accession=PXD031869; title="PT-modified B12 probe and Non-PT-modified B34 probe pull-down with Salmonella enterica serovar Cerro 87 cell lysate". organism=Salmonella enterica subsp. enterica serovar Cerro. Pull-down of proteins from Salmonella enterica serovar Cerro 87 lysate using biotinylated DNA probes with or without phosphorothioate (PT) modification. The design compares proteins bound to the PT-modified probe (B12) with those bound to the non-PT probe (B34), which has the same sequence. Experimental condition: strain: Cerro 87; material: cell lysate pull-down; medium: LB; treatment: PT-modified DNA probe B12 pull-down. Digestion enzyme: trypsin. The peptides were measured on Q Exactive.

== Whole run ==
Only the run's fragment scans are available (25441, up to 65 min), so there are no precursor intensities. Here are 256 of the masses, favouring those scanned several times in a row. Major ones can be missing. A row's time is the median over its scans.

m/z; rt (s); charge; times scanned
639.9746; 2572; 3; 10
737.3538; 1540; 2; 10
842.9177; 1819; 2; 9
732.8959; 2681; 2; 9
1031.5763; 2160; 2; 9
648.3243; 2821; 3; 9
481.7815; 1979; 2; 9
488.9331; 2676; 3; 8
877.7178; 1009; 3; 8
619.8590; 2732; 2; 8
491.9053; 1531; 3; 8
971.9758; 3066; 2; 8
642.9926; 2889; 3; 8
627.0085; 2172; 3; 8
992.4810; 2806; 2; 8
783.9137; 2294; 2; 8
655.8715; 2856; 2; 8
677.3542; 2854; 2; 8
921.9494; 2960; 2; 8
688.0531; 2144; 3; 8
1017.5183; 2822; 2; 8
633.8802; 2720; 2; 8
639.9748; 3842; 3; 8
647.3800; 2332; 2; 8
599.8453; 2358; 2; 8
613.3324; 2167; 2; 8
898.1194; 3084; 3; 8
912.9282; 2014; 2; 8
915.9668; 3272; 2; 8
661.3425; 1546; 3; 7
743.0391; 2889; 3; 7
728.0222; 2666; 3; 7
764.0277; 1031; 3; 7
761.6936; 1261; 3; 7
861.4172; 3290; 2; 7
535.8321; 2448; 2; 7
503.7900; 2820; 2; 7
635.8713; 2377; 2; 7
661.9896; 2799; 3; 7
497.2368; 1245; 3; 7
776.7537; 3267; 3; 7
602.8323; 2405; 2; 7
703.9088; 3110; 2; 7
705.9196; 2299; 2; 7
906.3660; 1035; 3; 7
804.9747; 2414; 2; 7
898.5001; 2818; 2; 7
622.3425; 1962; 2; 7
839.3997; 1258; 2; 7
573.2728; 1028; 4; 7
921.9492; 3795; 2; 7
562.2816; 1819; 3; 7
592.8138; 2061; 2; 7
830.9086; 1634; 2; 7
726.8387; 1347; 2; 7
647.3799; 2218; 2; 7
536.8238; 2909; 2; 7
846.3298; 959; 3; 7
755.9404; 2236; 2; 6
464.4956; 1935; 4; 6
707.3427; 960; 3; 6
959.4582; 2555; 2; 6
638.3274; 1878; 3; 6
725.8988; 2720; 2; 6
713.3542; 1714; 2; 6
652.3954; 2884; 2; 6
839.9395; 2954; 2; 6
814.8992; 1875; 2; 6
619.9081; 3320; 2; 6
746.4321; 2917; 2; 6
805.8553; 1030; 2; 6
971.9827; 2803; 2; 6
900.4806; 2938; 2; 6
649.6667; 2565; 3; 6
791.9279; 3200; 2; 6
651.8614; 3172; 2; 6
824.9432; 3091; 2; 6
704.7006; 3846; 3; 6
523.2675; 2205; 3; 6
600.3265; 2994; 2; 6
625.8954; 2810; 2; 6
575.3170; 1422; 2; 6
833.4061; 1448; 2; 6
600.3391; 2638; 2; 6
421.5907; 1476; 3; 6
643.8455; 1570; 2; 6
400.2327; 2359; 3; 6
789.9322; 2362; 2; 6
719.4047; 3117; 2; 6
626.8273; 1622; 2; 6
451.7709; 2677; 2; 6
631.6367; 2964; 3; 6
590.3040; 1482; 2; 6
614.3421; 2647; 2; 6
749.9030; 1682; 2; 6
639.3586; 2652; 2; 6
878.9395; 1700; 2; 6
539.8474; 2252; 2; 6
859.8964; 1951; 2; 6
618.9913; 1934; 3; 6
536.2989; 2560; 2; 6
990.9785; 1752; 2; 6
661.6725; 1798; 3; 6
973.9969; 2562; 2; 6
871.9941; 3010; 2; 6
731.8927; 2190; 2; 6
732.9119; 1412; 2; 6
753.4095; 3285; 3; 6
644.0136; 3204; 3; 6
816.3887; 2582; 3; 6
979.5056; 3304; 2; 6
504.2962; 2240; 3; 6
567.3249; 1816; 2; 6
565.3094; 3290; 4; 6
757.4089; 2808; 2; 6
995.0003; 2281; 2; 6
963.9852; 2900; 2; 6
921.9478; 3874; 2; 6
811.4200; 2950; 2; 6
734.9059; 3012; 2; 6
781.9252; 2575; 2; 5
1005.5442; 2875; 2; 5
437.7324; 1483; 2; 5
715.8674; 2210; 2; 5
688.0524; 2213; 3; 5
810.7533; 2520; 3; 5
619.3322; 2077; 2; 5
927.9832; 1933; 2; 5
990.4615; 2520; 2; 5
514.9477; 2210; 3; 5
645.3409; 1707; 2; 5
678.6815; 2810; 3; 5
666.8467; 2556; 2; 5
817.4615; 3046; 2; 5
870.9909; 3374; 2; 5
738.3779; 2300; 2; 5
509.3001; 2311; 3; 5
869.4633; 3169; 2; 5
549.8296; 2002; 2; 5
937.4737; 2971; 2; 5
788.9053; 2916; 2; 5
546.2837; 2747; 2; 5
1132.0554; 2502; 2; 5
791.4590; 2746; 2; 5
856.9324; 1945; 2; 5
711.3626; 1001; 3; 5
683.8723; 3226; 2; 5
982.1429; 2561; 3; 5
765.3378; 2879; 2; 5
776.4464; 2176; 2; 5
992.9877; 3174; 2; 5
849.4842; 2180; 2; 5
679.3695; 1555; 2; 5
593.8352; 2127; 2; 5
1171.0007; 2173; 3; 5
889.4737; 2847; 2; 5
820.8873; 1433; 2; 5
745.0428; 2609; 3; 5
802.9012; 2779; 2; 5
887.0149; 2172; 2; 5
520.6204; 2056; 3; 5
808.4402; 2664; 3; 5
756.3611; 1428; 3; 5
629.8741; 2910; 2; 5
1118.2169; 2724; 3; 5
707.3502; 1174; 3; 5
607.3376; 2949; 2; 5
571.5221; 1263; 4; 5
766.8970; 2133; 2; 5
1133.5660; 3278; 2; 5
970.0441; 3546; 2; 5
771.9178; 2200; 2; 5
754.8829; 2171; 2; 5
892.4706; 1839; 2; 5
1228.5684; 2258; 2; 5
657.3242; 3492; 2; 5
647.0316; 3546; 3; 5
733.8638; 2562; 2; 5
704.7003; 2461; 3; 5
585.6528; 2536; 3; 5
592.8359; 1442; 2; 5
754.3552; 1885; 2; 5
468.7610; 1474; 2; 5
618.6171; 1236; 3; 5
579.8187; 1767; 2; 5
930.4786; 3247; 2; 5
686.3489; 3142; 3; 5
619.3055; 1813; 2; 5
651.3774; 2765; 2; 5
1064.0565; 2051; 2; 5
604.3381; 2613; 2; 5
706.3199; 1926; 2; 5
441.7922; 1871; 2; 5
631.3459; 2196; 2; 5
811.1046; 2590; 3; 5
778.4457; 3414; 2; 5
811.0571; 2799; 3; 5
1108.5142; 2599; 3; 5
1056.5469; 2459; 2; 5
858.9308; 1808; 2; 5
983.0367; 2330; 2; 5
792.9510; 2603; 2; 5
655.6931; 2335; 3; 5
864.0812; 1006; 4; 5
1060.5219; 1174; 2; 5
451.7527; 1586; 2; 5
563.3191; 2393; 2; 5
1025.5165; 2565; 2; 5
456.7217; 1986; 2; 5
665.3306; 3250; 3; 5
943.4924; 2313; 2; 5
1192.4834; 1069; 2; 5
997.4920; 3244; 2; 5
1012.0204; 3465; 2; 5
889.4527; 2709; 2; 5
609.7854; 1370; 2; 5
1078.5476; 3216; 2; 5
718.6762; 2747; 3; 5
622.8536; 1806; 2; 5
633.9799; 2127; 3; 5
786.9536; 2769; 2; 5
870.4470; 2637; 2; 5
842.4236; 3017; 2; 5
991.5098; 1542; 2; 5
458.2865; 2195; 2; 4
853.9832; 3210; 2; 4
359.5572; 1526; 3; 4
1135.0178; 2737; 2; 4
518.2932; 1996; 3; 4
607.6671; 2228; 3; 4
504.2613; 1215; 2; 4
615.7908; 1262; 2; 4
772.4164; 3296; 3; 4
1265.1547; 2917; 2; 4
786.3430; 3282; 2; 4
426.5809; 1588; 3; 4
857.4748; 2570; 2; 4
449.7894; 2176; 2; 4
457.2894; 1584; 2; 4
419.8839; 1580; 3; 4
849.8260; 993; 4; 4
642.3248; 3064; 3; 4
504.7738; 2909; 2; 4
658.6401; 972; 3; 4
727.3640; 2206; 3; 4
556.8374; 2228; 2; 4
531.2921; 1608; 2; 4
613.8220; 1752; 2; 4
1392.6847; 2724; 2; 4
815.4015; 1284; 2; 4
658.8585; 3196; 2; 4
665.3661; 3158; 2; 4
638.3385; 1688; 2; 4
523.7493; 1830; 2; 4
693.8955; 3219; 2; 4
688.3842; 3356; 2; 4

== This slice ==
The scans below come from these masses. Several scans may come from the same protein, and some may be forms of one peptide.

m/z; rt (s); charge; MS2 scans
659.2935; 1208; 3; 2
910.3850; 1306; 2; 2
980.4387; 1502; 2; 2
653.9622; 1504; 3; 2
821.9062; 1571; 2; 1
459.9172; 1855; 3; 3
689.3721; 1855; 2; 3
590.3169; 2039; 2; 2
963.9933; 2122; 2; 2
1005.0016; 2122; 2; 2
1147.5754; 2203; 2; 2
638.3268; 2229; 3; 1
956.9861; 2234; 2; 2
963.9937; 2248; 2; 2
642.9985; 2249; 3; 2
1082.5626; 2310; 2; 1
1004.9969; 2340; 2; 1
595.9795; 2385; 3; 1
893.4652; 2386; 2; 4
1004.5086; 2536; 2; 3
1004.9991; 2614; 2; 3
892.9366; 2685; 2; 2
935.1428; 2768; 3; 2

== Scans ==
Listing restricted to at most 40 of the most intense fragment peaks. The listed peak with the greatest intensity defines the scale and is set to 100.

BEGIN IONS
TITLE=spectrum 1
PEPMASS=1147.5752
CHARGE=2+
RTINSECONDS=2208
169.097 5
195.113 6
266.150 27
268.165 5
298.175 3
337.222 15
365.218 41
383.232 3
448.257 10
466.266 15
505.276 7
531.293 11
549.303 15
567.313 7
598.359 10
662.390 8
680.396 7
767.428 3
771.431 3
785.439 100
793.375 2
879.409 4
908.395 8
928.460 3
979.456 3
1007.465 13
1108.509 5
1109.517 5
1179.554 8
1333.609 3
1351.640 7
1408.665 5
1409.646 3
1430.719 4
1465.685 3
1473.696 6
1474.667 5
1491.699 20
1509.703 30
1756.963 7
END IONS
ID: ISFDSDKDVTATAGTPPAVTTLS (prob. 90%)
From: Flagellin (A8D33_19445, A0A3V7NAT7)
Assignments: 785.439 (y8) | 365.218 (int PPAV) | 1509.703 (b15) | 266.150 (int PPA) | 1491.699 (b15-H2O) | 466.266 (int PPAVT) | 1007.465 (b9) | 908.395 (b8) | 1179.554 (b11) | 1351.640 (b13) | 567.313 (int PPAVTT) | 195.113 (int PP) | 268.165 (int PAV) | 169.097 (int PA) | 1408.665 (b14) | 1109.517 (b10 M+1) | 1108.509 (b10) | 879.409 (b18-NH3^2) | 979.456 (b20-NH3^2) | 1333.609 (b13-H2O) | 767.428 (y8-H2O) | 928.460 (b19-H2O^2) | 793.375 (b7)

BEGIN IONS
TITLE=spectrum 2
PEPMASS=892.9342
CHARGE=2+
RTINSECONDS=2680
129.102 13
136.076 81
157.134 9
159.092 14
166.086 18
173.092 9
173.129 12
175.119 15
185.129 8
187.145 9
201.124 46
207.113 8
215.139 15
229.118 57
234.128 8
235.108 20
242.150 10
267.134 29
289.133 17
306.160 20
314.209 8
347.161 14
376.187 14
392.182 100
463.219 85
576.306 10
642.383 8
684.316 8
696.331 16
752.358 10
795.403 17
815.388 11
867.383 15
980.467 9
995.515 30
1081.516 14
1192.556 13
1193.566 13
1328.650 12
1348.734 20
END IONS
ID: DLYAIQTLDKDGNATF (prob. 90%)
From: Flagellin (A8D33_19445, A0A3V7NAT7)
Assignments: 392.182 (b3) | 463.219 (b4) | 136.076 (immonium Y) | 229.118 (b2) | 201.124 (a2) | 267.134 (y2) | 235.108 (int YA) | 166.086 (y1) | 215.139 (int TL) | 867.383 (y8) | 1081.516 (y10) | 1193.566 (y11-NH3 M+1) | 1192.556 (y11-NH3) | 752.358 (y7) | 242.150 (int IQ) | 576.306 (b5) | 187.145 (int TL-CO) | 173.092 (int AT) | 157.134 (int AI-CO) | 980.467 (y9) | 185.129 (int AI) | 207.113 (int YA-CO)

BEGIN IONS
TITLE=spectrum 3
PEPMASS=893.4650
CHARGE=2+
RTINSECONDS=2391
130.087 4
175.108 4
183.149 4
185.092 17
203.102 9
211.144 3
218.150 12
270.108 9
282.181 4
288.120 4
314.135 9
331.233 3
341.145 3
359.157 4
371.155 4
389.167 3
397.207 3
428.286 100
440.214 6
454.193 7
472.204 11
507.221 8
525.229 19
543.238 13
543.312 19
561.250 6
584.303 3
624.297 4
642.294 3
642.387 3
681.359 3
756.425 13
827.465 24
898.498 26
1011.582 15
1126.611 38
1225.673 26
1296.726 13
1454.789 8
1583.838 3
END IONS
ID: TTEGTAVDLAANVDPLAK (prob. 99%)
From: Flagellin (A8D33_19445, A0A3V7NAT7)
Assignments: 428.286 (y4) | 1126.611 (y11) | 898.498 (y9) | 1225.673 (y12) | 827.465 (y8) | 543.312 (y5) | 185.092 (b2-H2O) | 1011.582 (y10) | 756.425 (y7) | 1296.726 (y13) | 543.238 (b6-H2O) | 218.150 (y2) | 472.204 (b5-H2O) | 270.108 (int TEG-H2O) | 203.102 (b2) | 314.135 (b3-H2O) | 1454.789 (y15) | 561.250 (b6) | 130.087 (y1-NH3) | 359.157 (int EGTA) | 371.155 (b4-H2O) | 282.181 (int PLA) | 183.149 (int PL-CO) | 288.120 (int TEG) | 175.108 (a2) | 211.144 (int PL) | 389.167 (b4) | 397.207 (int DPLA) | 1583.838 (y16) | 331.233 (y3) | 642.387 (y6)

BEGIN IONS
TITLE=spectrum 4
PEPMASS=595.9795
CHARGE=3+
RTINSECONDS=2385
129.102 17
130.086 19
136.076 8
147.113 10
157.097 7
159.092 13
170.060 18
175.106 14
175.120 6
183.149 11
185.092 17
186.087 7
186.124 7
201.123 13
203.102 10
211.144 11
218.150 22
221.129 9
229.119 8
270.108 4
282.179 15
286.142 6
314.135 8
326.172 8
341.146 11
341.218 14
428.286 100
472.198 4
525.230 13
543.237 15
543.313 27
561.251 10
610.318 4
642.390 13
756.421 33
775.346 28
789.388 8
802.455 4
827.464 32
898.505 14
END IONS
Same neutral mass as scan 3, in a different charge state and at about the same time. Shared peaks include scan 3's b2, b6, y2, y4, y5, y7, y8 and y9.
ID: TTEGTAVDLAANVDPLAK (prob. 99%)
From: Flagellin (A8D33_19445, A0A3V7NAT7)
Assignments: 428.286 (y4) | 756.421 (y7) | 827.464 (y8) | 775.346 (b8) | 543.313 (y5) | 218.150 (y2) | 130.086 (y1-NH3) | 185.092 (b2-H2O) | 129.102 (y1-H2O) | 282.179 (int PLA) | 543.237 (b6-H2O) | 175.106 (a2) | 898.505 (y9) | 201.123 (y2-NH3) | 211.144 (int PL) | 183.149 (int PL-CO) | 147.113 (y1) | 203.102 (b2) | 561.251 (b6) | 326.172 (int DPL) | 229.119 (int DL) | 314.135 (b3-H2O) | 186.087 (int AN) | 472.198 (b5-H2O)

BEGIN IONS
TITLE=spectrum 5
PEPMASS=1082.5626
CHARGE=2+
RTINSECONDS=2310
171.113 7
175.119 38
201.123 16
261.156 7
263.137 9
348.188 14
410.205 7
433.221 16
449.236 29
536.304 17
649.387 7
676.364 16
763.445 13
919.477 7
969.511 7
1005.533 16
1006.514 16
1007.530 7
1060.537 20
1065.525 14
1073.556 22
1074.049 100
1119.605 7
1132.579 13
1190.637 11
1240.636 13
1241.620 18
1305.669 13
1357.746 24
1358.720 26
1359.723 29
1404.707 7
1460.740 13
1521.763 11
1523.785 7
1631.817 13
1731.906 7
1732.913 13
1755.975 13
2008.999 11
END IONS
ID: RFESAITNLGNTVNNLSSAR (prob. 85%)
From: Flagellin (A8D33_19445, A0A3V7NAT7)
Assignments: 1074.049 (p-NH3^2) | 175.119 (y1) | 1359.723 (y13) | 1073.556 (p-H2O^2) | 433.221 (b3) | 1132.579 (y11) | 1732.913 (y17 M+1) | 1631.817 (b15) | 1460.740 (y14) | 919.477 (b8) | 1731.906 (y17)

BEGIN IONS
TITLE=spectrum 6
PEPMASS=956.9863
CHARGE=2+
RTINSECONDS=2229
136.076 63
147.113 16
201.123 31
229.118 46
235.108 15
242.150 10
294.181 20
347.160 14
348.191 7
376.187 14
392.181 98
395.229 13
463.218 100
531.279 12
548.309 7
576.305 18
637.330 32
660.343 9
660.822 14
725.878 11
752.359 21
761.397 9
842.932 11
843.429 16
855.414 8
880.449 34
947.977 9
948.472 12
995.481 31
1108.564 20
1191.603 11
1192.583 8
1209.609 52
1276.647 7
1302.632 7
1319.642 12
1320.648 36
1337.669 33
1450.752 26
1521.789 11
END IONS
Relative to scan 2, this peptide measures about 128.10 Da heavier. The peaks in common include that scan's b2, b3, b4 and b5. Moved by the same mass: that scan's y2 to 395.229 (y3 here), y7 to 880.449 (y8 here), y8 to 995.481 (y9 here), y9 to 1108.564 (y10 here), y10 to 1209.609 (y11 here).
ID: DLYAIQTLDKDGNATFK (prob. 99%)
From: Flagellin (A8D33_19445, A0A3V7NAT7)
Assignments: 463.218 (b4) | 392.181 (b3) | 136.076 (immonium Y) | 1209.609 (y11) | 229.118 (b2) | 1320.648 (y12-NH3) | 880.449 (y8) | 1337.669 (y12) | 637.330 (y6) | 995.481 (y9) | 201.123 (a2) | 1450.752 (y13) | 752.359 (y7) | 1108.564 (y10) | 294.181 (y2) | 576.305 (b5) | 843.429 (y15^2 M+1) | 147.113 (y1) | 235.108 (int YA) | 660.822 (y12-NH3^2) | 395.229 (y3) | 948.472 (p-NH3^2) | 1521.789 (y14) | 842.932 (y15^2) | 1191.603 (y11-H2O) | 725.878 (y13^2) | 242.150 (int IQ) | 761.397 (y14^2) | 947.977 (p-H2O^2) | 1192.583 (y11-NH3) | 348.191 (int LYA) | 1276.647 (b11) | 548.309 (a5)

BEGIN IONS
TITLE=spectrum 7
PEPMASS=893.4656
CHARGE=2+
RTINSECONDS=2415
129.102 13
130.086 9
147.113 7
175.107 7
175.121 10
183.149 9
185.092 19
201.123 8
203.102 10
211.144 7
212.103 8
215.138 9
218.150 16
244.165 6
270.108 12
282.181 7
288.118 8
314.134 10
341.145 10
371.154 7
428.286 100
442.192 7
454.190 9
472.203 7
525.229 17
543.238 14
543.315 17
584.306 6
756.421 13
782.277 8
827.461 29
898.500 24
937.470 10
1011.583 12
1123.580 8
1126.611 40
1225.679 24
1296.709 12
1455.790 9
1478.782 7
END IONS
Same neutral mass as scan 4, at another charge. The peaks in common include scan 4's b2, y1, y2, y4, y5, y7, y8 and y9.
ID: TTEGTAVDLAANVDPLAK (prob. 99%)
From: Flagellin (A8D33_19445, A0A3V7NAT7)
Assignments: 428.286 (y4) | 1126.611 (y11) | 827.461 (y8) | 898.500 (y9) | 1225.679 (y12) | 185.092 (b2-H2O) | 543.315 (y5) | 218.150 (y2) | 543.238 (b6-H2O) | 756.421 (y7) | 129.102 (y1-H2O) | 1296.709 (y13) | 270.108 (int TEG-H2O) | 1011.583 (y10) | 314.134 (b3-H2O) | 203.102 (b2) | 130.086 (y1-NH3) | 183.149 (int PL-CO) | 288.118 (int TEG) | 201.123 (y2-NH3) | 371.154 (b4-H2O) | 211.144 (int PL) | 175.107 (a2) | 282.181 (int PLA) | 472.203 (b5-H2O) | 147.113 (y1)

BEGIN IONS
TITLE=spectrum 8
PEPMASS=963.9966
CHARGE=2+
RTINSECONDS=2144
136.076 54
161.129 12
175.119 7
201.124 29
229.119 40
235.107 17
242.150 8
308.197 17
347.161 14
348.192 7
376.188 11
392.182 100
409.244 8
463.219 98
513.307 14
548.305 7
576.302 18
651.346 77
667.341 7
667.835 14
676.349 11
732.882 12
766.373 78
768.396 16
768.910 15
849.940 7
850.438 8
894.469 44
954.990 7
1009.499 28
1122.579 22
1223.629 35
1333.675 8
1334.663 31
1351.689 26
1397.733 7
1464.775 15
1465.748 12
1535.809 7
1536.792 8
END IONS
ID: unassigned

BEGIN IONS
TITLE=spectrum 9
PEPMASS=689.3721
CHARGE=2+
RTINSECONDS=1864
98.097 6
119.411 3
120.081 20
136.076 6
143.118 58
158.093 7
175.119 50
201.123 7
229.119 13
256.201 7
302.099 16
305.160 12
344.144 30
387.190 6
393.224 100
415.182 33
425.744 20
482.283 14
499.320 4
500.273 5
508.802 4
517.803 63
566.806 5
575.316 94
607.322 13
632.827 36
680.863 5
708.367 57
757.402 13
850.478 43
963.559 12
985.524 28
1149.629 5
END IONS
ID: IDDALK(me)TVDAFR (prob. 90%)
From: Flagellin (A8D33_19445, A0A3V7NAT7)
Assignments: 393.224 (y3) | 575.316 (y10^2) | 517.803 (y9^2) | 708.367 (y6) | 175.119 (y1) | 850.478 (y7) | 632.827 (y11^2) | 415.182 (b4) | 344.144 (b3) | 985.524 (b9) | 120.081 (immonium F) | 425.744 (y7^2) | 302.099 (int DDA) | 482.283 (y8^2) | 229.119 (b2) | 607.322 (y5) | 305.160 (y2-NH3) | 963.559 (y8) | 256.201 (int LK(me)) | 158.093 (y1-NH3) | 201.123 (a2) | 387.190 (a4) | 680.863 (p-NH3^2) | 566.806 (y10-NH3^2) | 1149.629 (y10) | 508.802 (y9-H2O^2)

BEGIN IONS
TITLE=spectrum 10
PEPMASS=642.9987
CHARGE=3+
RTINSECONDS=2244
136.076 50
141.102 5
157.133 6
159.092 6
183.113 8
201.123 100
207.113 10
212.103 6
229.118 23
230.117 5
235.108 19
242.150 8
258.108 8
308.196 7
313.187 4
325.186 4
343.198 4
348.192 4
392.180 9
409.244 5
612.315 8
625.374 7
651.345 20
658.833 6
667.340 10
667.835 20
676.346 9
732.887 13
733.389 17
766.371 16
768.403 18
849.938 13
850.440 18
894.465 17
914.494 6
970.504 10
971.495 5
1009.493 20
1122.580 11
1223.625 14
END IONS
ID: unknown

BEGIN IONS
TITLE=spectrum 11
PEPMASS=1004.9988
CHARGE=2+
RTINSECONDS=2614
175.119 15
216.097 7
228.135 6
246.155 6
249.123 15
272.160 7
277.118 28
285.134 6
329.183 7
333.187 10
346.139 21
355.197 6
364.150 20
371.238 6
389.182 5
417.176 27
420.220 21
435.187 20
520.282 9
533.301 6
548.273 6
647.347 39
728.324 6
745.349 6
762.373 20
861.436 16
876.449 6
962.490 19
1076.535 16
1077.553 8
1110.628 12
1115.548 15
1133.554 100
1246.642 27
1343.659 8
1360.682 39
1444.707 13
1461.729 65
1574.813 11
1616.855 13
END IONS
ID: FESAITNLGNTVN(deam)NLSSAR (prob. 98%)
From: Flagellin (A8D33_19445, A0A3V7NAT7)
Assignments: 1133.554 (y11) | 1461.729 (y14) | 647.347 (y6) | 1360.682 (y13) | 277.118 (b2) | 417.176 (b4-H2O) | 1246.642 (y12) | 420.220 (y4) | 346.139 (b3-H2O) | 762.373 (y7) | 435.187 (b4) | 364.150 (b3) | 962.490 (y9) | 1076.535 (y10) | 861.436 (y8) | 175.119 (y1) | 249.123 (a2) | 1115.548 (y11-H2O) | 1444.707 (y14-NH3) | 1574.813 (y15) | 333.187 (y3) | 1343.659 (y13-NH3) | 216.097 (int TN) | 329.183 (int ITN) | 272.160 (int SAI) | 533.301 (y5) | 228.135 (int NL) | 548.273 (b5) | 745.349 (b7-H2O) | 876.449 (b8) | 246.155 (y2)

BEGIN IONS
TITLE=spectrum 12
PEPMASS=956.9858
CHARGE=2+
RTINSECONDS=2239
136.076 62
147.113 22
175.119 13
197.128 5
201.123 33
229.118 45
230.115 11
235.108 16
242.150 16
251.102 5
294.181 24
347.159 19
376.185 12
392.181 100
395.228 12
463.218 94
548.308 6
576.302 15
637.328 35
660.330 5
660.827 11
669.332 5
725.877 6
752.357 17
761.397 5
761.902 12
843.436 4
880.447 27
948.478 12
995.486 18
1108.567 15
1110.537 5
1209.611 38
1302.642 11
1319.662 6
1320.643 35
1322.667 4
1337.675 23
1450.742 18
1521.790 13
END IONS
The same precursor as scan 6 and at about the same time. Recurring here: that scan's y9, y10, y11, y12, y13, y13^2, y14 and y14^2.
ID: DLYAIQTLDKDGNATFK (prob. 99%)
From: Flagellin (A8D33_19445, A0A3V7NAT7)
Assignments: 392.181 (b3) | 463.218 (b4) | 136.076 (immonium Y) | 229.118 (b2) | 1209.611 (y11) | 1320.643 (y12-NH3) | 637.328 (y6) | 201.123 (a2) | 880.447 (y8) | 294.181 (y2) | 1337.675 (y12) | 147.113 (y1) | 1450.742 (y13) | 995.486 (y9) | 752.357 (y7) | 235.108 (int YA) | 242.150 (int IQ) | 1108.567 (y10) | 576.302 (b5) | 1521.790 (y14) | 948.478 (p-NH3^2) | 395.228 (y3) | 660.827 (y12-NH3^2) | 230.115 (int QT) | 725.877 (y13^2) | 1319.662 (y12-H2O) | 548.308 (a5) | 669.332 (y12^2) | 761.397 (y14^2) | 660.330 (y12-H2O^2)

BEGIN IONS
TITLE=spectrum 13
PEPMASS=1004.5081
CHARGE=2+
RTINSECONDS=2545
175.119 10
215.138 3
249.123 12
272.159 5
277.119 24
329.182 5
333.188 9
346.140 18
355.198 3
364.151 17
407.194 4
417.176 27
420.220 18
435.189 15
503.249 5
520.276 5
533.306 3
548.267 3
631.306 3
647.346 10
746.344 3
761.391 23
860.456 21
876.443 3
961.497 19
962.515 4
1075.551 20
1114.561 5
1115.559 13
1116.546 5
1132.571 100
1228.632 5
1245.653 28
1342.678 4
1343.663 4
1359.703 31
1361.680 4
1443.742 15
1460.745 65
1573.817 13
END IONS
Against scan 11, this peptide measures about 0.98 Da lighter. Recurring here: that scan's b4, b5, b8, y1, y3, y4, y5 and y6. Shifted by that mass: scan 11's y7 to 761.391, y8 to 860.456, y9 to 961.497, y10 to 1075.551, y11 to 1132.571.
ID: FESAITNLGNTVNNLSSAR (prob. 99%)
From: Flagellin (A8D33_19445, A0A3V7NAT7)
Assignments: 1132.571 (y11) | 1460.745 (y14) | 1359.703 (y13) | 1245.653 (y12) | 417.176 (b4-H2O) | 277.119 (b2) | 761.391 (y7) | 860.456 (y8) | 1075.551 (y10) | 961.497 (y9) | 346.140 (b3-H2O) | 420.220 (y4) | 364.151 (b3) | 435.189 (b4) | 1443.742 (y14-NH3) | 1573.817 (y15) | 1115.559 (y11-NH3) | 249.123 (a2) | 175.119 (y1) | 647.346 (y6) | 333.188 (y3) | 329.182 (int ITN) | 1114.561 (y11-H2O) | 272.159 (int SAI) | 1228.632 (y12-NH3) | 520.276 (a5) | 407.194 (a4) | 1343.663 (b13-H2O) | 1342.678 (y13-NH3) | 1361.680 (b13) | 876.443 (b8) | 533.306 (y5) | 631.306 (b6-H2O) | 746.344 (b7-NH3) | 215.138 (int IT) | 548.267 (b5)

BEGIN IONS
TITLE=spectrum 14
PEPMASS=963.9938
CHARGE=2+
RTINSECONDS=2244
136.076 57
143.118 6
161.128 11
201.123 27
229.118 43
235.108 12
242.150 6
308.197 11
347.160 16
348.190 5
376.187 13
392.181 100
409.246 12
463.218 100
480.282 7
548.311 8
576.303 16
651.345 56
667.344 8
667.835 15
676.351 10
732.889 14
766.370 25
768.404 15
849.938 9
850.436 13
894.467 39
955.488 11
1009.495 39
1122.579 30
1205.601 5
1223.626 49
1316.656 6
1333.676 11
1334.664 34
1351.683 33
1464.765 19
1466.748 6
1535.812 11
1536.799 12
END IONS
ID: no confident match

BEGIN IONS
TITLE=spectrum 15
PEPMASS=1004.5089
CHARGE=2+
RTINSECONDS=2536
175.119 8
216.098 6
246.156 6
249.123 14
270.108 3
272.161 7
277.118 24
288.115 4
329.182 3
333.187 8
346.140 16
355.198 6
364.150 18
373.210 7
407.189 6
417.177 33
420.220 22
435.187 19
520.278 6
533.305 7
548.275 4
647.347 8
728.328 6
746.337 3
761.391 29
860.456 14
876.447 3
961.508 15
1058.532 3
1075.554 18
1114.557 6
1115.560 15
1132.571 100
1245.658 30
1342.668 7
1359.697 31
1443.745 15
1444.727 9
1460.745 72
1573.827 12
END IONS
Same precursor as scan 13 and at about the same time. Recurring here: scan 13's y8, y9, y10, y11, y12, y13, y14 and y15.
ID: FESAITNLGNTVNNLSSAR (prob. 99%)
From: Flagellin (A8D33_19445, A0A3V7NAT7)
Assignments: 1132.571 (y11) | 1460.745 (y14) | 417.177 (b4-H2O) | 1359.697 (y13) | 1245.658 (y12) | 761.391 (y7) | 277.118 (b2) | 420.220 (y4) | 435.187 (b4) | 364.150 (b3) | 1075.554 (y10) | 346.140 (b3-H2O) | 961.508 (y9) | 860.456 (y8) | 249.123 (a2) | 1573.827 (y15) | 333.187 (y3) | 647.347 (y6) | 175.119 (y1) | 1342.668 (y13-NH3) | 533.305 (y5) | 272.161 (int SAI) | 373.210 (int SAIT) | 1114.557 (y11-H2O) | 216.098 (int TN) | 407.189 (a4) | 520.278 (a5) | 246.156 (y2) | 548.275 (b5) | 746.337 (b7-NH3) | 329.182 (int ITN) | 876.447 (b8) | 1058.532 (y10-NH3)

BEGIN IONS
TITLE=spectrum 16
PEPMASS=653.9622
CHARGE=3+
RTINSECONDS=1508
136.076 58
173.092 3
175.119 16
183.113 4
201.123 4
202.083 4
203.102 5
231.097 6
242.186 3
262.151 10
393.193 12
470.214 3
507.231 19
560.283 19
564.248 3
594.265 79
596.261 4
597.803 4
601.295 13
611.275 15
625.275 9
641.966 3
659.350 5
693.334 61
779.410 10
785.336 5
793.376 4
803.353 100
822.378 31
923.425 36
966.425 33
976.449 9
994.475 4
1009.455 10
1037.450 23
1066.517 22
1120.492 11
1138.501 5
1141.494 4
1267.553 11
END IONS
ID: SRIEDSDYATEVSNMSR (prob. 98%)
From: Flagellin (A8D33_19445, A0A3V7NAT7) (or a close relative)
Assignments: 803.353 (b7) | 594.265 (y5) | 693.334 (y6) | 136.076 (immonium Y) | 923.425 (y8) | 966.425 (b8) | 822.378 (y7) | 1037.450 (b9) | 507.231 (y4) | 175.119 (y1) | 601.295 (b5) | 393.193 (y3) | 1267.553 (b11) | 1120.492 (b10-H2O) | 1009.455 (a9) | 262.151 (y2) | 625.275 (b11-H2O^2) | 976.449 (y9-H2O) | 231.097 (int TE) | 785.336 (b7-H2O) | 1138.501 (b10) | 203.102 (int TE-CO) | 202.083 (int SN) | 173.092 (int AT)

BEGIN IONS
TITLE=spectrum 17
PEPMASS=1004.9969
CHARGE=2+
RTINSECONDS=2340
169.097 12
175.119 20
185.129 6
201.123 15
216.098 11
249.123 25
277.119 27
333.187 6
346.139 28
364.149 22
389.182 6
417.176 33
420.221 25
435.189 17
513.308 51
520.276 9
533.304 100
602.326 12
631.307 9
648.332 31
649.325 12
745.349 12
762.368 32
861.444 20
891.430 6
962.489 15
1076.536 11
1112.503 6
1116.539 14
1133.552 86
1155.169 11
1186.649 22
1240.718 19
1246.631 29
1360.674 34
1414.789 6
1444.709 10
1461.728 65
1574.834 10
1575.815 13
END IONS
Same precursor as scan 11, but 5 min earlier. A modification may sit on another residue here, which would move the fragments between the two sites. Shared peaks include scan 11's y8, y9, y10, y11, y12, y13, y14 and y15.
ID: FESAITNLGNTVNN(deam)LSSAR (prob. 98%)
From: Flagellin (A8D33_19445, A0A3V7NAT7)
Assignments: 533.304 (y5) | 1133.552 (y11) | 1461.728 (y14) | 1360.674 (y13) | 417.176 (b4-H2O) | 762.368 (y7) | 648.332 (y6) | 1246.631 (y12) | 346.139 (b3-H2O) | 277.119 (b2) | 420.221 (y4) | 249.123 (a2) | 364.149 (b3) | 175.119 (y1) | 861.444 (y8) | 435.189 (b4) | 201.123 (int TV) | 962.489 (y9) | 1116.539 (y11-NH3) | 745.349 (b7-H2O) | 649.325 (b6) | 1076.536 (y10) | 216.098 (int TN) | 1574.834 (y15) | 1444.709 (y14-NH3) | 631.307 (b6-H2O) | 333.187 (y3) | 185.129 (int AI)

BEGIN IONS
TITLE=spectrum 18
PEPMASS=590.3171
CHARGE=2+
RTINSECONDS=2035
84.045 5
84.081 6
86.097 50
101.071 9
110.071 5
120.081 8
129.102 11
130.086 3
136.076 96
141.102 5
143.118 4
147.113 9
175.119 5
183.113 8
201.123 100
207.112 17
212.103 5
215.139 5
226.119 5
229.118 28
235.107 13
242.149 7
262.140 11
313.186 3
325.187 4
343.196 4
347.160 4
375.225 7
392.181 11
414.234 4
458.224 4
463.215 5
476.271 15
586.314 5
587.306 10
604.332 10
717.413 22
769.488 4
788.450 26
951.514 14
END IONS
Compared with scan 2, the neutral mass is about 605.23 Da lighter. Shared peaks include that scan's b2, b3 and b4. Moved by the same mass: scan 2's y9 to 375.225 (y3 here), y10 to 476.271 (y4 here).
ID: DLYAIQTLDK (prob. 99%)
From: Flagellin (A8D33_19445, A0A3V7NAT7)
Assignments: 201.123 (a2) | 136.076 (immonium Y) | 86.097 (immonium L/I) | 229.118 (b2) | 788.450 (y7) | 717.413 (y6) | 207.112 (int YA-CO) | 476.271 (y4) | 951.514 (y8) | 235.107 (int YA) | 392.181 (b3) | 262.140 (y2) | 129.102 (y1-H2O) | 587.306 (y5-NH3) | 604.332 (y5) | 101.071 (immonium Q) | 147.113 (y1) | 242.149 (int IQ) | 375.225 (y3) | 84.081 (immonium K-NH3) | 586.314 (y5-H2O) | 84.045 (immonium Q-NH3) | 463.215 (b4) | 215.139 (int TL) | 458.224 (int QTLD) | 343.196 (int IQT) | 414.234 (int AIQT) | 325.187 (int IQT-H2O) | 313.186 (int AIQ) | 130.086 (y1-NH3)

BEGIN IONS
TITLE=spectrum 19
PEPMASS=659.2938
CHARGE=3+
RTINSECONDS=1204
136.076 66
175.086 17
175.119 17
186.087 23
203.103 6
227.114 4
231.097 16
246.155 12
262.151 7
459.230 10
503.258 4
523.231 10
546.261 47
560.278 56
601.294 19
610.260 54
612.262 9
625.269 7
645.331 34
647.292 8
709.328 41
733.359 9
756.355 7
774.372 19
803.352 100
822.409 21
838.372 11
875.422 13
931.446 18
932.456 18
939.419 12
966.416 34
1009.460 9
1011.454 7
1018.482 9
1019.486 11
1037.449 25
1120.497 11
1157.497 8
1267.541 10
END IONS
Relative to scan 16, this peptide measures about 15.99 Da heavier. Recurring here: scan 16's b5, b7, b8, b9, b11, y1 and y2. Moved by the same mass: that scan's y4 to 523.231, y5 to 610.260, y6 to 709.328, y7 to 838.372, y8 to 939.419.
ID: SRIEDSDYATEVSNM(ox)SR (prob. 99%)
From: Flagellin (A8D33_19445, A0A3V7NAT7) (or a close relative)
Assignments: 803.352 (b7) | 136.076 (immonium Y) | 610.260 (y5) | 546.261 (y5-CH4SO) | 709.328 (y6) | 966.416 (b8) | 645.331 (y6-CH4SO) | 1037.449 (b9) | 601.294 (b5) | 774.372 (y7-CH4SO) | 175.119 (y1) | 231.097 (int TE) | 875.422 (y8-CH4SO) | 939.419 (y8) | 838.372 (y7) | 1120.497 (b10-H2O) | 459.230 (y4-CH4SO) | 523.231 (y4) | 1267.541 (b11) | 1009.460 (a9) | 262.151 (y2) | 625.269 (b11-H2O^2) | 203.103 (int TE-CO) | 227.114 (b2-NH3)

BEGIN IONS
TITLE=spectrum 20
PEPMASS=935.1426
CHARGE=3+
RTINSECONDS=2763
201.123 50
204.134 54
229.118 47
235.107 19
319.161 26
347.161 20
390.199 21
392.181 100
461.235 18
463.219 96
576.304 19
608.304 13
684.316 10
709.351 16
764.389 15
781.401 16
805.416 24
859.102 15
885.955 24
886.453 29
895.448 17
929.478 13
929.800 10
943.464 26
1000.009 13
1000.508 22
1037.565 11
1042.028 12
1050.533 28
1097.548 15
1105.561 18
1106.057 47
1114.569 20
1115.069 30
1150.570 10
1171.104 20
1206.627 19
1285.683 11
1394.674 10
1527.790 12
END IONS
Compared with scan 6, the neutral mass is about 890.45 Da heavier. Shared peaks include that scan's b2, b3, b4 and b5. Shifted by that mass, divided by the ion's charge: scan 6's y1 to 1037.565 (y10 here), y3 to 1285.683 (y12 here), y6 to 1527.790 (y15 here), y13^2 to 1171.104 (y22^2 here), y14^2 to 1206.627 (y23^2 here).
ID: DLYAIQTLDKDGNATFK(me)SVTFAADGK (prob. 90%)
From: Flagellin (A8D33_19445, A0A3V7NAT7)
Assignments: 392.181 (b3) | 463.219 (b4) | 204.134 (y2) | 201.123 (a2) | 1106.057 (y21-NH3^2) | 229.118 (b2) | 1115.069 (y21^2 M+1) | 886.453 (y17^2 M+1) | 1050.533 (y20^2) | 319.161 (y3) | 943.464 (y18^2) | 805.416 (b7) | 885.955 (y17^2) | 1000.508 (y19^2 M+1) | 390.199 (y4) | 1114.569 (y21^2) | 1171.104 (y22^2) | 235.107 (int YA) | 1206.627 (y23^2) | 576.304 (b5) | 461.235 (y5) | 1105.561 (y21-H2O^2) | 895.448 (y9) | 709.351 (y7) | 859.102 (y24^3) | 764.389 (y15^2) | 929.478 (p-NH3^3) | 1000.009 (y19^2) | 608.304 (y6) | 1527.790 (y15) | 1042.028 (y20-NH3^2) | 1037.565 (y10) | 1285.683 (y12)

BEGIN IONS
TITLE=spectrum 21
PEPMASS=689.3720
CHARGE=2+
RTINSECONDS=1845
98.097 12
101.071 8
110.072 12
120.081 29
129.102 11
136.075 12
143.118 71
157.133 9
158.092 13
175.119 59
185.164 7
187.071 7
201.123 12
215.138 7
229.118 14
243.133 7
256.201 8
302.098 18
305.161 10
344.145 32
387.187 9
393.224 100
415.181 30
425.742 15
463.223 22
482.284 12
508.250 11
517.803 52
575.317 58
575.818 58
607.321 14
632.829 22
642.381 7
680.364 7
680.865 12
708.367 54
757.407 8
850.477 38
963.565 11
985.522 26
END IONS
Same precursor as scan 9 and at about the same time. The peaks in common include scan 9's y6, y7, y7^2, y8, y8^2, y9^2, y10^2 and y11^2.
ID: IDDALK(me)TVDAFR (prob. 90%)
From: Flagellin (A8D33_19445, A0A3V7NAT7)
Assignments: 393.224 (y3) | 175.119 (y1) | 575.818 (y10^2 M+1) | 575.317 (y10^2) | 708.367 (y6) | 517.803 (y9^2) | 850.477 (y7) | 344.145 (b3) | 415.181 (b4) | 120.081 (immonium F) | 985.522 (b9) | 632.829 (y11^2) | 302.098 (int DDA) | 425.742 (y7^2) | 229.118 (b2) | 607.321 (y5) | 158.092 (y1-NH3) | 680.865 (p-NH3^2) | 482.284 (y8^2) | 201.123 (a2) | 508.250 (y4) | 963.565 (y8) | 305.161 (y2-NH3) | 387.187 (a4) | 256.201 (int LK(me)) | 680.364 (p-H2O^2) | 187.071 (int DA)

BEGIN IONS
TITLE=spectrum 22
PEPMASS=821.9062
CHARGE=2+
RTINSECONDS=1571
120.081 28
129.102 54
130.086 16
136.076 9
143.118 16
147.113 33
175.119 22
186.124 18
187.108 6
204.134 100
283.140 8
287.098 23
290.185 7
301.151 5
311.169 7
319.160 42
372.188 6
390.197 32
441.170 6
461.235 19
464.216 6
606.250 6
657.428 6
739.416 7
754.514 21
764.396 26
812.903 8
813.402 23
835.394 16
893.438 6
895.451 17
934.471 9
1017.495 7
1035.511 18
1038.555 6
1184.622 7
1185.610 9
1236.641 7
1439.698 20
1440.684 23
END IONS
Relative to scan 20, the neutral mass is about 1160.61 Da lighter. Recurring here: that scan's y2, y3, y4, y5, y9 and y15^2.
ID: DGNATFK(me)SVTFAADGK (prob. 90%)
From: Flagellin (A8D33_19445, A0A3V7NAT7)
Assignments: 204.134 (y2) | 129.102 (y1-H2O) | 319.160 (y3) | 147.113 (y1) | 390.197 (y4) | 120.081 (immonium F) | 764.396 (y15^2) | 287.098 (b3) | 461.235 (y5) | 1035.511 (b10) | 186.124 (y2-H2O) | 895.451 (y9) | 835.394 (b8) | 130.086 (y1-NH3) | 934.471 (b9) | 812.903 (p-H2O^2) | 1017.495 (b10-H2O) | 290.185 (int FK(me)) | 1184.622 (y11) | 372.188 (y4-H2O) | 187.108 (y2-NH3) | 606.250 (b6) | 441.170 (b5-H2O) | 301.151 (y3-H2O)

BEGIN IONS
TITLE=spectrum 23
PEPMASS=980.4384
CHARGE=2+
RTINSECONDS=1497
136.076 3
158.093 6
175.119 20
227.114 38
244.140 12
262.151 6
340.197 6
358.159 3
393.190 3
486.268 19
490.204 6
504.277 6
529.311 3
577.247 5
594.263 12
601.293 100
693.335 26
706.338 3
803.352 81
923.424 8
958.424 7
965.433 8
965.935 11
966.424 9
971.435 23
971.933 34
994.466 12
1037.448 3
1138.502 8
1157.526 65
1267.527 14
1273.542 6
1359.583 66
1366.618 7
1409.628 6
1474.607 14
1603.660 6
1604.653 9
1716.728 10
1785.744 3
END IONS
The same neutral mass as scan 16, in a different charge state and at about the same time. The peaks in common include that scan's b10, b11, y1, y2, y3, y5, y6 and y8.
ID: SRIEDSDYATEVSNMSR (prob. 99%)
From: Flagellin (A8D33_19445, A0A3V7NAT7) (or a close relative)
Assignments: 601.293 (b5) | 803.352 (b7) | 1359.583 (y12) | 1157.526 (y10) | 227.114 (b2-NH3) | 971.933 (p-NH3^2) | 693.335 (y6) | 971.435 (p-H2O^2) | 175.119 (y1) | 486.268 (b4) | 1267.527 (b11) | 1474.607 (y13) | 594.263 (y5) | 994.466 (y9) | 244.140 (b2) | 1716.728 (y15) | 966.424 (b8) | 1604.653 (y14 M+1) | 923.424 (y8) | 1138.502 (b10) | 1366.618 (b12) | 340.197 (b3-NH3) | 1603.660 (y14) | 158.093 (y1-NH3) | 262.151 (y2) | 490.204 (y4-NH3) | 577.247 (y5-NH3) | 1037.448 (b9) | 136.076 (immonium Y) | 393.190 (y3) | 358.159 (int IED) | 1785.744 (b16)

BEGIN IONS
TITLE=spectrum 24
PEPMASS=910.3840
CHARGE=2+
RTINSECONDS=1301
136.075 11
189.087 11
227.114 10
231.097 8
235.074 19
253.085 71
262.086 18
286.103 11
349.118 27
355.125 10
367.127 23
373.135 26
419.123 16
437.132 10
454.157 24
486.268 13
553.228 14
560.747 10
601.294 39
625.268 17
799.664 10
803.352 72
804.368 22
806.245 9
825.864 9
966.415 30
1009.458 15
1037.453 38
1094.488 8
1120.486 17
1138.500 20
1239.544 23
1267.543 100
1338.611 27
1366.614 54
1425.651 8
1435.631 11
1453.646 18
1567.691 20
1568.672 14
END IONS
Compared with scan 19, this peptide measures about 156.11 Da lighter. Shared peaks include scan 19's b5, b7, b8, b9 and b11. Moved by the same mass: that scan's y4 to 367.127 (y3 here), y5 to 454.157 (y4 here), y6 to 553.228 (y5 here).
ID: SRIEDSDYATEVSNM(ox)S (prob. 99%)
From: Flagellin (A8D33_19445, A0A3V7NAT7) (or a close relative)
Assignments: 1267.543 (b11) | 803.352 (b7) | 253.085 (y2) | 1366.614 (b12) | 601.294 (b5) | 1037.453 (b9) | 966.415 (b8) | 1338.611 (a12) | 349.118 (y3-H2O) | 454.157 (y4) | 367.127 (y3) | 1239.544 (a11) | 1138.500 (b10) | 1567.691 (b14) | 235.074 (y2-H2O) | 1453.646 (b13) | 262.086 (int NM(ox)) | 1120.486 (b10-H2O) | 625.268 (b11-H2O^2) | 1009.458 (a9) | 553.228 (y5) | 486.268 (b4) | 1435.631 (b13-H2O) | 136.075 (immonium Y) | 189.087 (y2-CH4SO) | 560.747 (b10-H2O^2) | 437.132 (y4-NH3) | 227.114 (b2-NH3) | 1425.651 (a13) | 231.097 (int TE)

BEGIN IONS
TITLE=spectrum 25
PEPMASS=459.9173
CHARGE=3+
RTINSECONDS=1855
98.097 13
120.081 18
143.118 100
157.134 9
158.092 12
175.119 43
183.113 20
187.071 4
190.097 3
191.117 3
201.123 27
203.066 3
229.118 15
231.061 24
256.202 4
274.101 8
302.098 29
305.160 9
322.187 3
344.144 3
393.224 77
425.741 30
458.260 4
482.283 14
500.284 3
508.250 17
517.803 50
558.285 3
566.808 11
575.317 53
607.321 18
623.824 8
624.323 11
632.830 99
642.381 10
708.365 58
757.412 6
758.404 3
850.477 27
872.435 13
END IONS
The same neutral mass as scan 9, in a different charge state and at about the same time. Recurring here: that scan's y5, y6, y7, y7^2, y8^2, y9^2, y10^2 and y11^2.
ID: IDDALK(me)TVDAFR (prob. 90%)
From: Flagellin (A8D33_19445, A0A3V7NAT7)
Assignments: 632.830 (y11^2) | 393.224 (y3) | 708.365 (y6) | 575.317 (y10^2) | 517.803 (y9^2) | 175.119 (y1) | 425.741 (y7^2) | 302.098 (int DDA) | 201.123 (a2) | 850.477 (y7) | 231.061 (int DD) | 120.081 (immonium F) | 607.321 (y5) | 508.250 (y4) | 229.118 (b2) | 482.283 (y8^2) | 158.092 (y1-NH3) | 624.323 (y11-H2O^2 M+1) | 566.808 (y10-NH3^2) | 305.160 (y2-NH3) | 623.824 (y11-H2O^2) | 256.202 (int LK(me)) | 187.071 (int DA) | 458.260 (int K(me)TVD) | 344.144 (b3) | 203.066 (int DD-CO) | 322.187 (y2)

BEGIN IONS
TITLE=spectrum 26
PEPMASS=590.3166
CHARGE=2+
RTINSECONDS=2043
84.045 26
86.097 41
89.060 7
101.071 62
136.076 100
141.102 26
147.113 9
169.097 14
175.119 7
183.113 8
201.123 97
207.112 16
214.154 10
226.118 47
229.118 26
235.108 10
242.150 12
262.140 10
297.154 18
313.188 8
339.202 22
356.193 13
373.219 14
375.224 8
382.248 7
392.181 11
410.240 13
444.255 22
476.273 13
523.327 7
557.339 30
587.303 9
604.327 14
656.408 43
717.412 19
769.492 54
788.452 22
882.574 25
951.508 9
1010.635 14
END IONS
The same precursor as scan 18 and at about the same time. Recurring here: scan 18's y1, y2, y3, y4, y5, y6, y7 and y8.
ID: DLYAIQTLDK (prob. 99%)
From: Flagellin (A8D33_19445, A0A3V7NAT7)
Assignments: 136.076 (immonium Y) | 201.123 (a2) | 101.071 (immonium Q) | 86.097 (immonium L/I) | 229.118 (b2) | 84.045 (immonium Q-NH3) | 788.452 (y7) | 717.412 (y6) | 207.112 (int YA-CO) | 604.327 (y5) | 476.273 (y4) | 242.150 (int IQ) | 392.181 (b3) | 262.140 (y2) | 235.108 (int YA) | 214.154 (int IQ-CO) | 951.508 (y8) | 147.113 (y1) | 587.303 (y5-NH3) | 313.188 (int AIQ) | 375.224 (y3)

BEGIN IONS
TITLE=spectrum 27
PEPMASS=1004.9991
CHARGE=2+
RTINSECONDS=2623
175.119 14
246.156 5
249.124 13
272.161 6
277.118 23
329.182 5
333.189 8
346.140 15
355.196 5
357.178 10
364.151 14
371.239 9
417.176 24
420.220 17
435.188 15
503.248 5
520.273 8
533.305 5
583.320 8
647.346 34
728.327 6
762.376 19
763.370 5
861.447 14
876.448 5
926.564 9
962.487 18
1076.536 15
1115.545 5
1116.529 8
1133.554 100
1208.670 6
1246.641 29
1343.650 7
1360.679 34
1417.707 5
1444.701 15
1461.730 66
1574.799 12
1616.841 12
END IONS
Same precursor as scan 11 and at about the same time. The peaks in common include that scan's y8, y9, y10, y11, y12, y13, y14 and y15.
ID: FESAITNLGNTVN(deam)NLSSAR (prob. 98%)
From: Flagellin (A8D33_19445, A0A3V7NAT7)
Assignments: 1133.554 (y11) | 1461.730 (y14) | 647.346 (y6) | 1360.679 (y13) | 1246.641 (y12) | 417.176 (b4-H2O) | 277.118 (b2) | 762.376 (y7) | 962.487 (y9) | 420.220 (y4) | 1076.536 (y10) | 1444.701 (y14-NH3) | 435.188 (b4) | 346.140 (b3-H2O) | 364.151 (b3) | 861.447 (y8) | 175.119 (y1) | 249.124 (a2) | 1574.799 (y15) | 333.189 (y3) | 1116.529 (y11-NH3) | 1343.650 (y13-NH3) | 272.161 (int SAI) | 533.305 (y5) | 1115.545 (y11-H2O) | 876.448 (b8) | 763.370 (b7) | 329.182 (int ITN) | 246.156 (y2)

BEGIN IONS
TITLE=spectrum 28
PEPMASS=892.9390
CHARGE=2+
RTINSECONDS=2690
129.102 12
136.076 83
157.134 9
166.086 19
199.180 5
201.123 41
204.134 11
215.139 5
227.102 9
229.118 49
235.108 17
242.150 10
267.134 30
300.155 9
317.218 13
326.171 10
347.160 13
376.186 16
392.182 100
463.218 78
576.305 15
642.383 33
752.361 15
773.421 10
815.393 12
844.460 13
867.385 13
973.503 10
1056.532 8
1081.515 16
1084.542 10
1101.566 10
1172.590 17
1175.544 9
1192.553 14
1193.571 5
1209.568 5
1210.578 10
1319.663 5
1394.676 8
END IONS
The same precursor as scan 2 and at about the same time. Recurring here: that scan's b3, b4, b5, y1, y2, y7, y8 and y10.
ID: DLYAIQTLDKDGNATF (prob. 99%)
From: Flagellin (A8D33_19445, A0A3V7NAT7)
Assignments: 392.182 (b3) | 136.076 (immonium Y) | 463.218 (b4) | 229.118 (b2) | 201.123 (a2) | 267.134 (y2) | 166.086 (y1) | 235.108 (int YA) | 1081.515 (y10) | 576.305 (b5) | 752.361 (y7) | 1192.553 (y11-NH3) | 867.385 (y8) | 242.150 (int IQ) | 1209.568 (y11) | 215.139 (int TL)

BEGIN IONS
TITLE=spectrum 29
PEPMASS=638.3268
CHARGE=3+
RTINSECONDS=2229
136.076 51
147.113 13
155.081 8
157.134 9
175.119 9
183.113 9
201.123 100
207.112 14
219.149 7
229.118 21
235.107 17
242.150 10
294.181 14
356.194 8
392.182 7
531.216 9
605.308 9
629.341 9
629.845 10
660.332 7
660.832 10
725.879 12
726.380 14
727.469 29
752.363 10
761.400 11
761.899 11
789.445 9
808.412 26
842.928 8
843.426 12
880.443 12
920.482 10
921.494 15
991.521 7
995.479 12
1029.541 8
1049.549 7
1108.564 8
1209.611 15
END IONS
The same neutral mass as scan 6, in a different charge state and at about the same time. Recurring here: scan 6's y2, y7, y9, y10, y11, y13^2, y14^2 and y15^2.
ID: DLYAIQTLDKDGNATFK (prob. 99%)
From: Flagellin (A8D33_19445, A0A3V7NAT7)
Assignments: 201.123 (a2) | 136.076 (immonium Y) | 229.118 (b2) | 235.107 (int YA) | 1209.611 (y11) | 207.112 (int YA-CO) | 294.181 (y2) | 726.380 (y13^2 M+1) | 147.113 (y1) | 725.879 (y13^2) | 995.479 (y9) | 843.426 (y15^2 M+1) | 761.899 (y14^2 M+1) | 761.400 (y14^2) | 752.363 (y7) | 660.832 (y12-H2O^2 M+1) | 242.150 (int IQ) | 605.308 (y11^2) | 842.928 (y15^2) | 1108.564 (y10) | 660.332 (y12-H2O^2) | 392.182 (b3)

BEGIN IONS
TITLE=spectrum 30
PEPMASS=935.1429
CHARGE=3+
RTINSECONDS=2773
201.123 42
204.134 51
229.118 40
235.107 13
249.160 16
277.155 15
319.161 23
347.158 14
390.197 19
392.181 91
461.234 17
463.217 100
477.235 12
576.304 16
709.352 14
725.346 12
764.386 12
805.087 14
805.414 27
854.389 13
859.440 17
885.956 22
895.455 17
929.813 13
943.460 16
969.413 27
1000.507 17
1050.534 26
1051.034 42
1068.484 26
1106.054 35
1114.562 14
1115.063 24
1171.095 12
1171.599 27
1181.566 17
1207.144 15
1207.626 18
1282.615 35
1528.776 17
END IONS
ID: DLYAIQTLDKD(me)GNATFKSVTFAADGK (prob. 45%) / DLYAIQTLDKDGNATFK(me)SVTFAADGK (prob. 25%) / DLYAIQTLDK(me)DGNATFKSVTFAADGK (prob. 10%) / DLYAIQTLD(me)KDGNATFKSVTFAADGK (prob. 5%)
From: Flagellin (A8D33_19445, A0A3V7NAT7)
Assignments, assuming the first: 463.217 (b4) | 392.181 (b3) | 204.134 (y2) | 201.123 (a2) | 1051.034 (y20^2 M+1) | 229.118 (b2) | 1106.054 (y21-NH3^2) | 1171.599 (y22^2 M+1) | 805.414 (b7) | 1050.534 (y20^2) | 1115.063 (y21^2 M+1) | 319.161 (y3) | 885.956 (y17^2) | 390.197 (y4) | 1207.626 (b22^2) | 461.234 (y5) | 895.455 (y9) | 249.160 (int LY-CO) | 943.460 (y18^2) | 576.304 (b5) | 277.155 (int LY) | 709.352 (y7) | 1114.562 (y21^2) | 235.107 (int YA) | 1171.095 (y22^2)

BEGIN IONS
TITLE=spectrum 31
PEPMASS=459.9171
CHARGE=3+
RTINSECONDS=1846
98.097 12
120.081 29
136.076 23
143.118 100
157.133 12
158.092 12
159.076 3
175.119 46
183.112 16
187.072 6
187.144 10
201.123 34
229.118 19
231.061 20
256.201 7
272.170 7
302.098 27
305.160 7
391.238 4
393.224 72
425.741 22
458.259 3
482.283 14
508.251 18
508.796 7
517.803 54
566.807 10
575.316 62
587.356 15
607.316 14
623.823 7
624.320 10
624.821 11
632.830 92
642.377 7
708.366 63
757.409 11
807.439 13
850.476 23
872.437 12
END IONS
Same neutral mass as scan 21, in a different charge state and at about the same time. Shared peaks include that scan's y5, y6, y7, y7^2, y8^2, y9^2, y10^2 and y11^2.
ID: IDDALK(me)TVDAFR (prob. 90%)
From: Flagellin (A8D33_19445, A0A3V7NAT7)
Assignments: 632.830 (y11^2) | 393.224 (y3) | 708.366 (y6) | 575.316 (y10^2) | 517.803 (y9^2) | 175.119 (y1) | 201.123 (a2) | 120.081 (immonium F) | 302.098 (int DDA) | 850.476 (y7) | 425.741 (y7^2) | 231.061 (int DD) | 229.118 (b2) | 508.251 (y4) | 607.316 (y5) | 482.283 (y8^2) | 158.092 (y1-NH3) | 624.821 (y11-NH3^2 M+1) | 624.320 (y11-NH3^2) | 566.807 (y10-NH3^2) | 305.160 (y2-NH3) | 256.201 (int LK(me)) | 623.823 (y11-H2O^2) | 508.796 (y9-H2O^2) | 187.072 (int DA) | 458.259 (int K(me)TVD) | 159.076 (int DA-CO)

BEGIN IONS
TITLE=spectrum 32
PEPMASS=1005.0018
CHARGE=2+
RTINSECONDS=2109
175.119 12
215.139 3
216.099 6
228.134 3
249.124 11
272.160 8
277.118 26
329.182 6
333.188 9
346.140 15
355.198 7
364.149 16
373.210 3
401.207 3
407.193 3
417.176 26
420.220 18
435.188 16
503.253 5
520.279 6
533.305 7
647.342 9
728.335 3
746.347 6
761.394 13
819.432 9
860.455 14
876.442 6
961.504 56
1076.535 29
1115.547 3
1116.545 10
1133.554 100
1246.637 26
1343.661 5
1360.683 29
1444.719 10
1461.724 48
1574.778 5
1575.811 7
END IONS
Same precursor as scan 27, but 9 min earlier. A modification may sit on another residue here, which would move the fragments between the two sites. Recurring here: scan 27's y4, y5, y6, y10, y11, y12, y13 and y14.
ID: FESAITNLGN(deam)TVNNLSSAR (prob. 99%)
From: Flagellin (A8D33_19445, A0A3V7NAT7)
Assignments: 1133.554 (y11) | 961.504 (y9) | 1461.724 (y14) | 1360.683 (y13) | 1076.535 (y10) | 277.118 (b2) | 417.176 (b4-H2O) | 1246.637 (y12) | 420.220 (y4) | 364.149 (b3) | 435.188 (b4) | 346.140 (b3-H2O) | 860.455 (y8) | 761.394 (y7) | 175.119 (y1) | 249.124 (a2) | 1444.719 (y14-NH3) | 1116.545 (y11-NH3) | 647.342 (y6) | 333.188 (y3) | 272.160 (int SAI) | 533.305 (y5) | 329.182 (int ITN) | 876.442 (b8) | 746.347 (b7-NH3) | 216.099 (int TN) | 1343.661 (y13-NH3) | 228.134 (int NL) | 407.193 (a4) | 1115.547 (y11-H2O) | 215.139 (int IT) | 373.210 (int SAIT)

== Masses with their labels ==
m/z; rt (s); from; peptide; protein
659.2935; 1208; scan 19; SRIEDSDYATEVSNM(ox)SR; Flagellin (A0A3V7NAT7) (or a close relative)
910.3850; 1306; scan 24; SRIEDSDYATEVSNM(ox)S; Flagellin (A0A3V7NAT7) (or a close relative)
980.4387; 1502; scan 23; SRIEDSDYATEVSNMSR; Flagellin (A0A3V7NAT7) (or a close relative)
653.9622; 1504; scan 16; SRIEDSDYATEVSNMSR; Flagellin (A0A3V7NAT7) (or a close relative)
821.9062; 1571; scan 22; DGNATFK(me)SVTFAADGK; Flagellin (A0A3V7NAT7)
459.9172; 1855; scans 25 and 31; IDDALK(me)TVDAFR; Flagellin (A0A3V7NAT7)
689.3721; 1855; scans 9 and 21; IDDALK(me)TVDAFR; Flagellin (A0A3V7NAT7)
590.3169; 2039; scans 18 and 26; DLYAIQTLDK; Flagellin (A0A3V7NAT7)
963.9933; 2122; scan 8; unlabelled; -
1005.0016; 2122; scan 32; FESAITNLGN(deam)TVNNLSSAR; Flagellin (A0A3V7NAT7)
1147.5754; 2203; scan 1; ISFDSDKDVTATAGTPPAVTTLS; Flagellin (A0A3V7NAT7)
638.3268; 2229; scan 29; DLYAIQTLDKDGNATFK; Flagellin (A0A3V7NAT7)
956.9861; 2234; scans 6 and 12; DLYAIQTLDKDGNATFK; Flagellin (A0A3V7NAT7)
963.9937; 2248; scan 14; unlabelled; -
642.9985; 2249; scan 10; unlabelled; -
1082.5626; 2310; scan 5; RFESAITNLGNTVNNLSSAR; Flagellin (A0A3V7NAT7)
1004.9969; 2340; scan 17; FESAITNLGNTVNN(deam)LSSAR; Flagellin (A0A3V7NAT7)
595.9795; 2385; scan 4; TTEGTAVDLAANVDPLAK; Flagellin (A0A3V7NAT7)
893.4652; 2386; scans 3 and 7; TTEGTAVDLAANVDPLAK; Flagellin (A0A3V7NAT7)
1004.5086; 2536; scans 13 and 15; FESAITNLGNTVNNLSSAR; Flagellin (A0A3V7NAT7)
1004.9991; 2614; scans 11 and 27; FESAITNLGNTVN(deam)NLSSAR; Flagellin (A0A3V7NAT7)
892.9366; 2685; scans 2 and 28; DLYAIQTLDKDGNATF; Flagellin (A0A3V7NAT7)
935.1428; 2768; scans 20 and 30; DLYAIQTLDKDGNATFK(me)SVTFAADGK; Flagellin (A0A3V7NAT7)

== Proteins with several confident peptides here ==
- Scans 1, 2, 3, 4, 5, 6, 7, 9, 11, 12, 13, 15, 16, 17, 18, 19, 20, 21, 22, 23, 24, 25, 26, 27, 28, 29, 30, 31 and 32: 12 peptides of Flagellin (A8D33_19445, A0A3V7NAT7). These scans cover residues 247-269, 295-350 and 359-395 of its 422 residues. 2 of the peptides could also come from a close relative.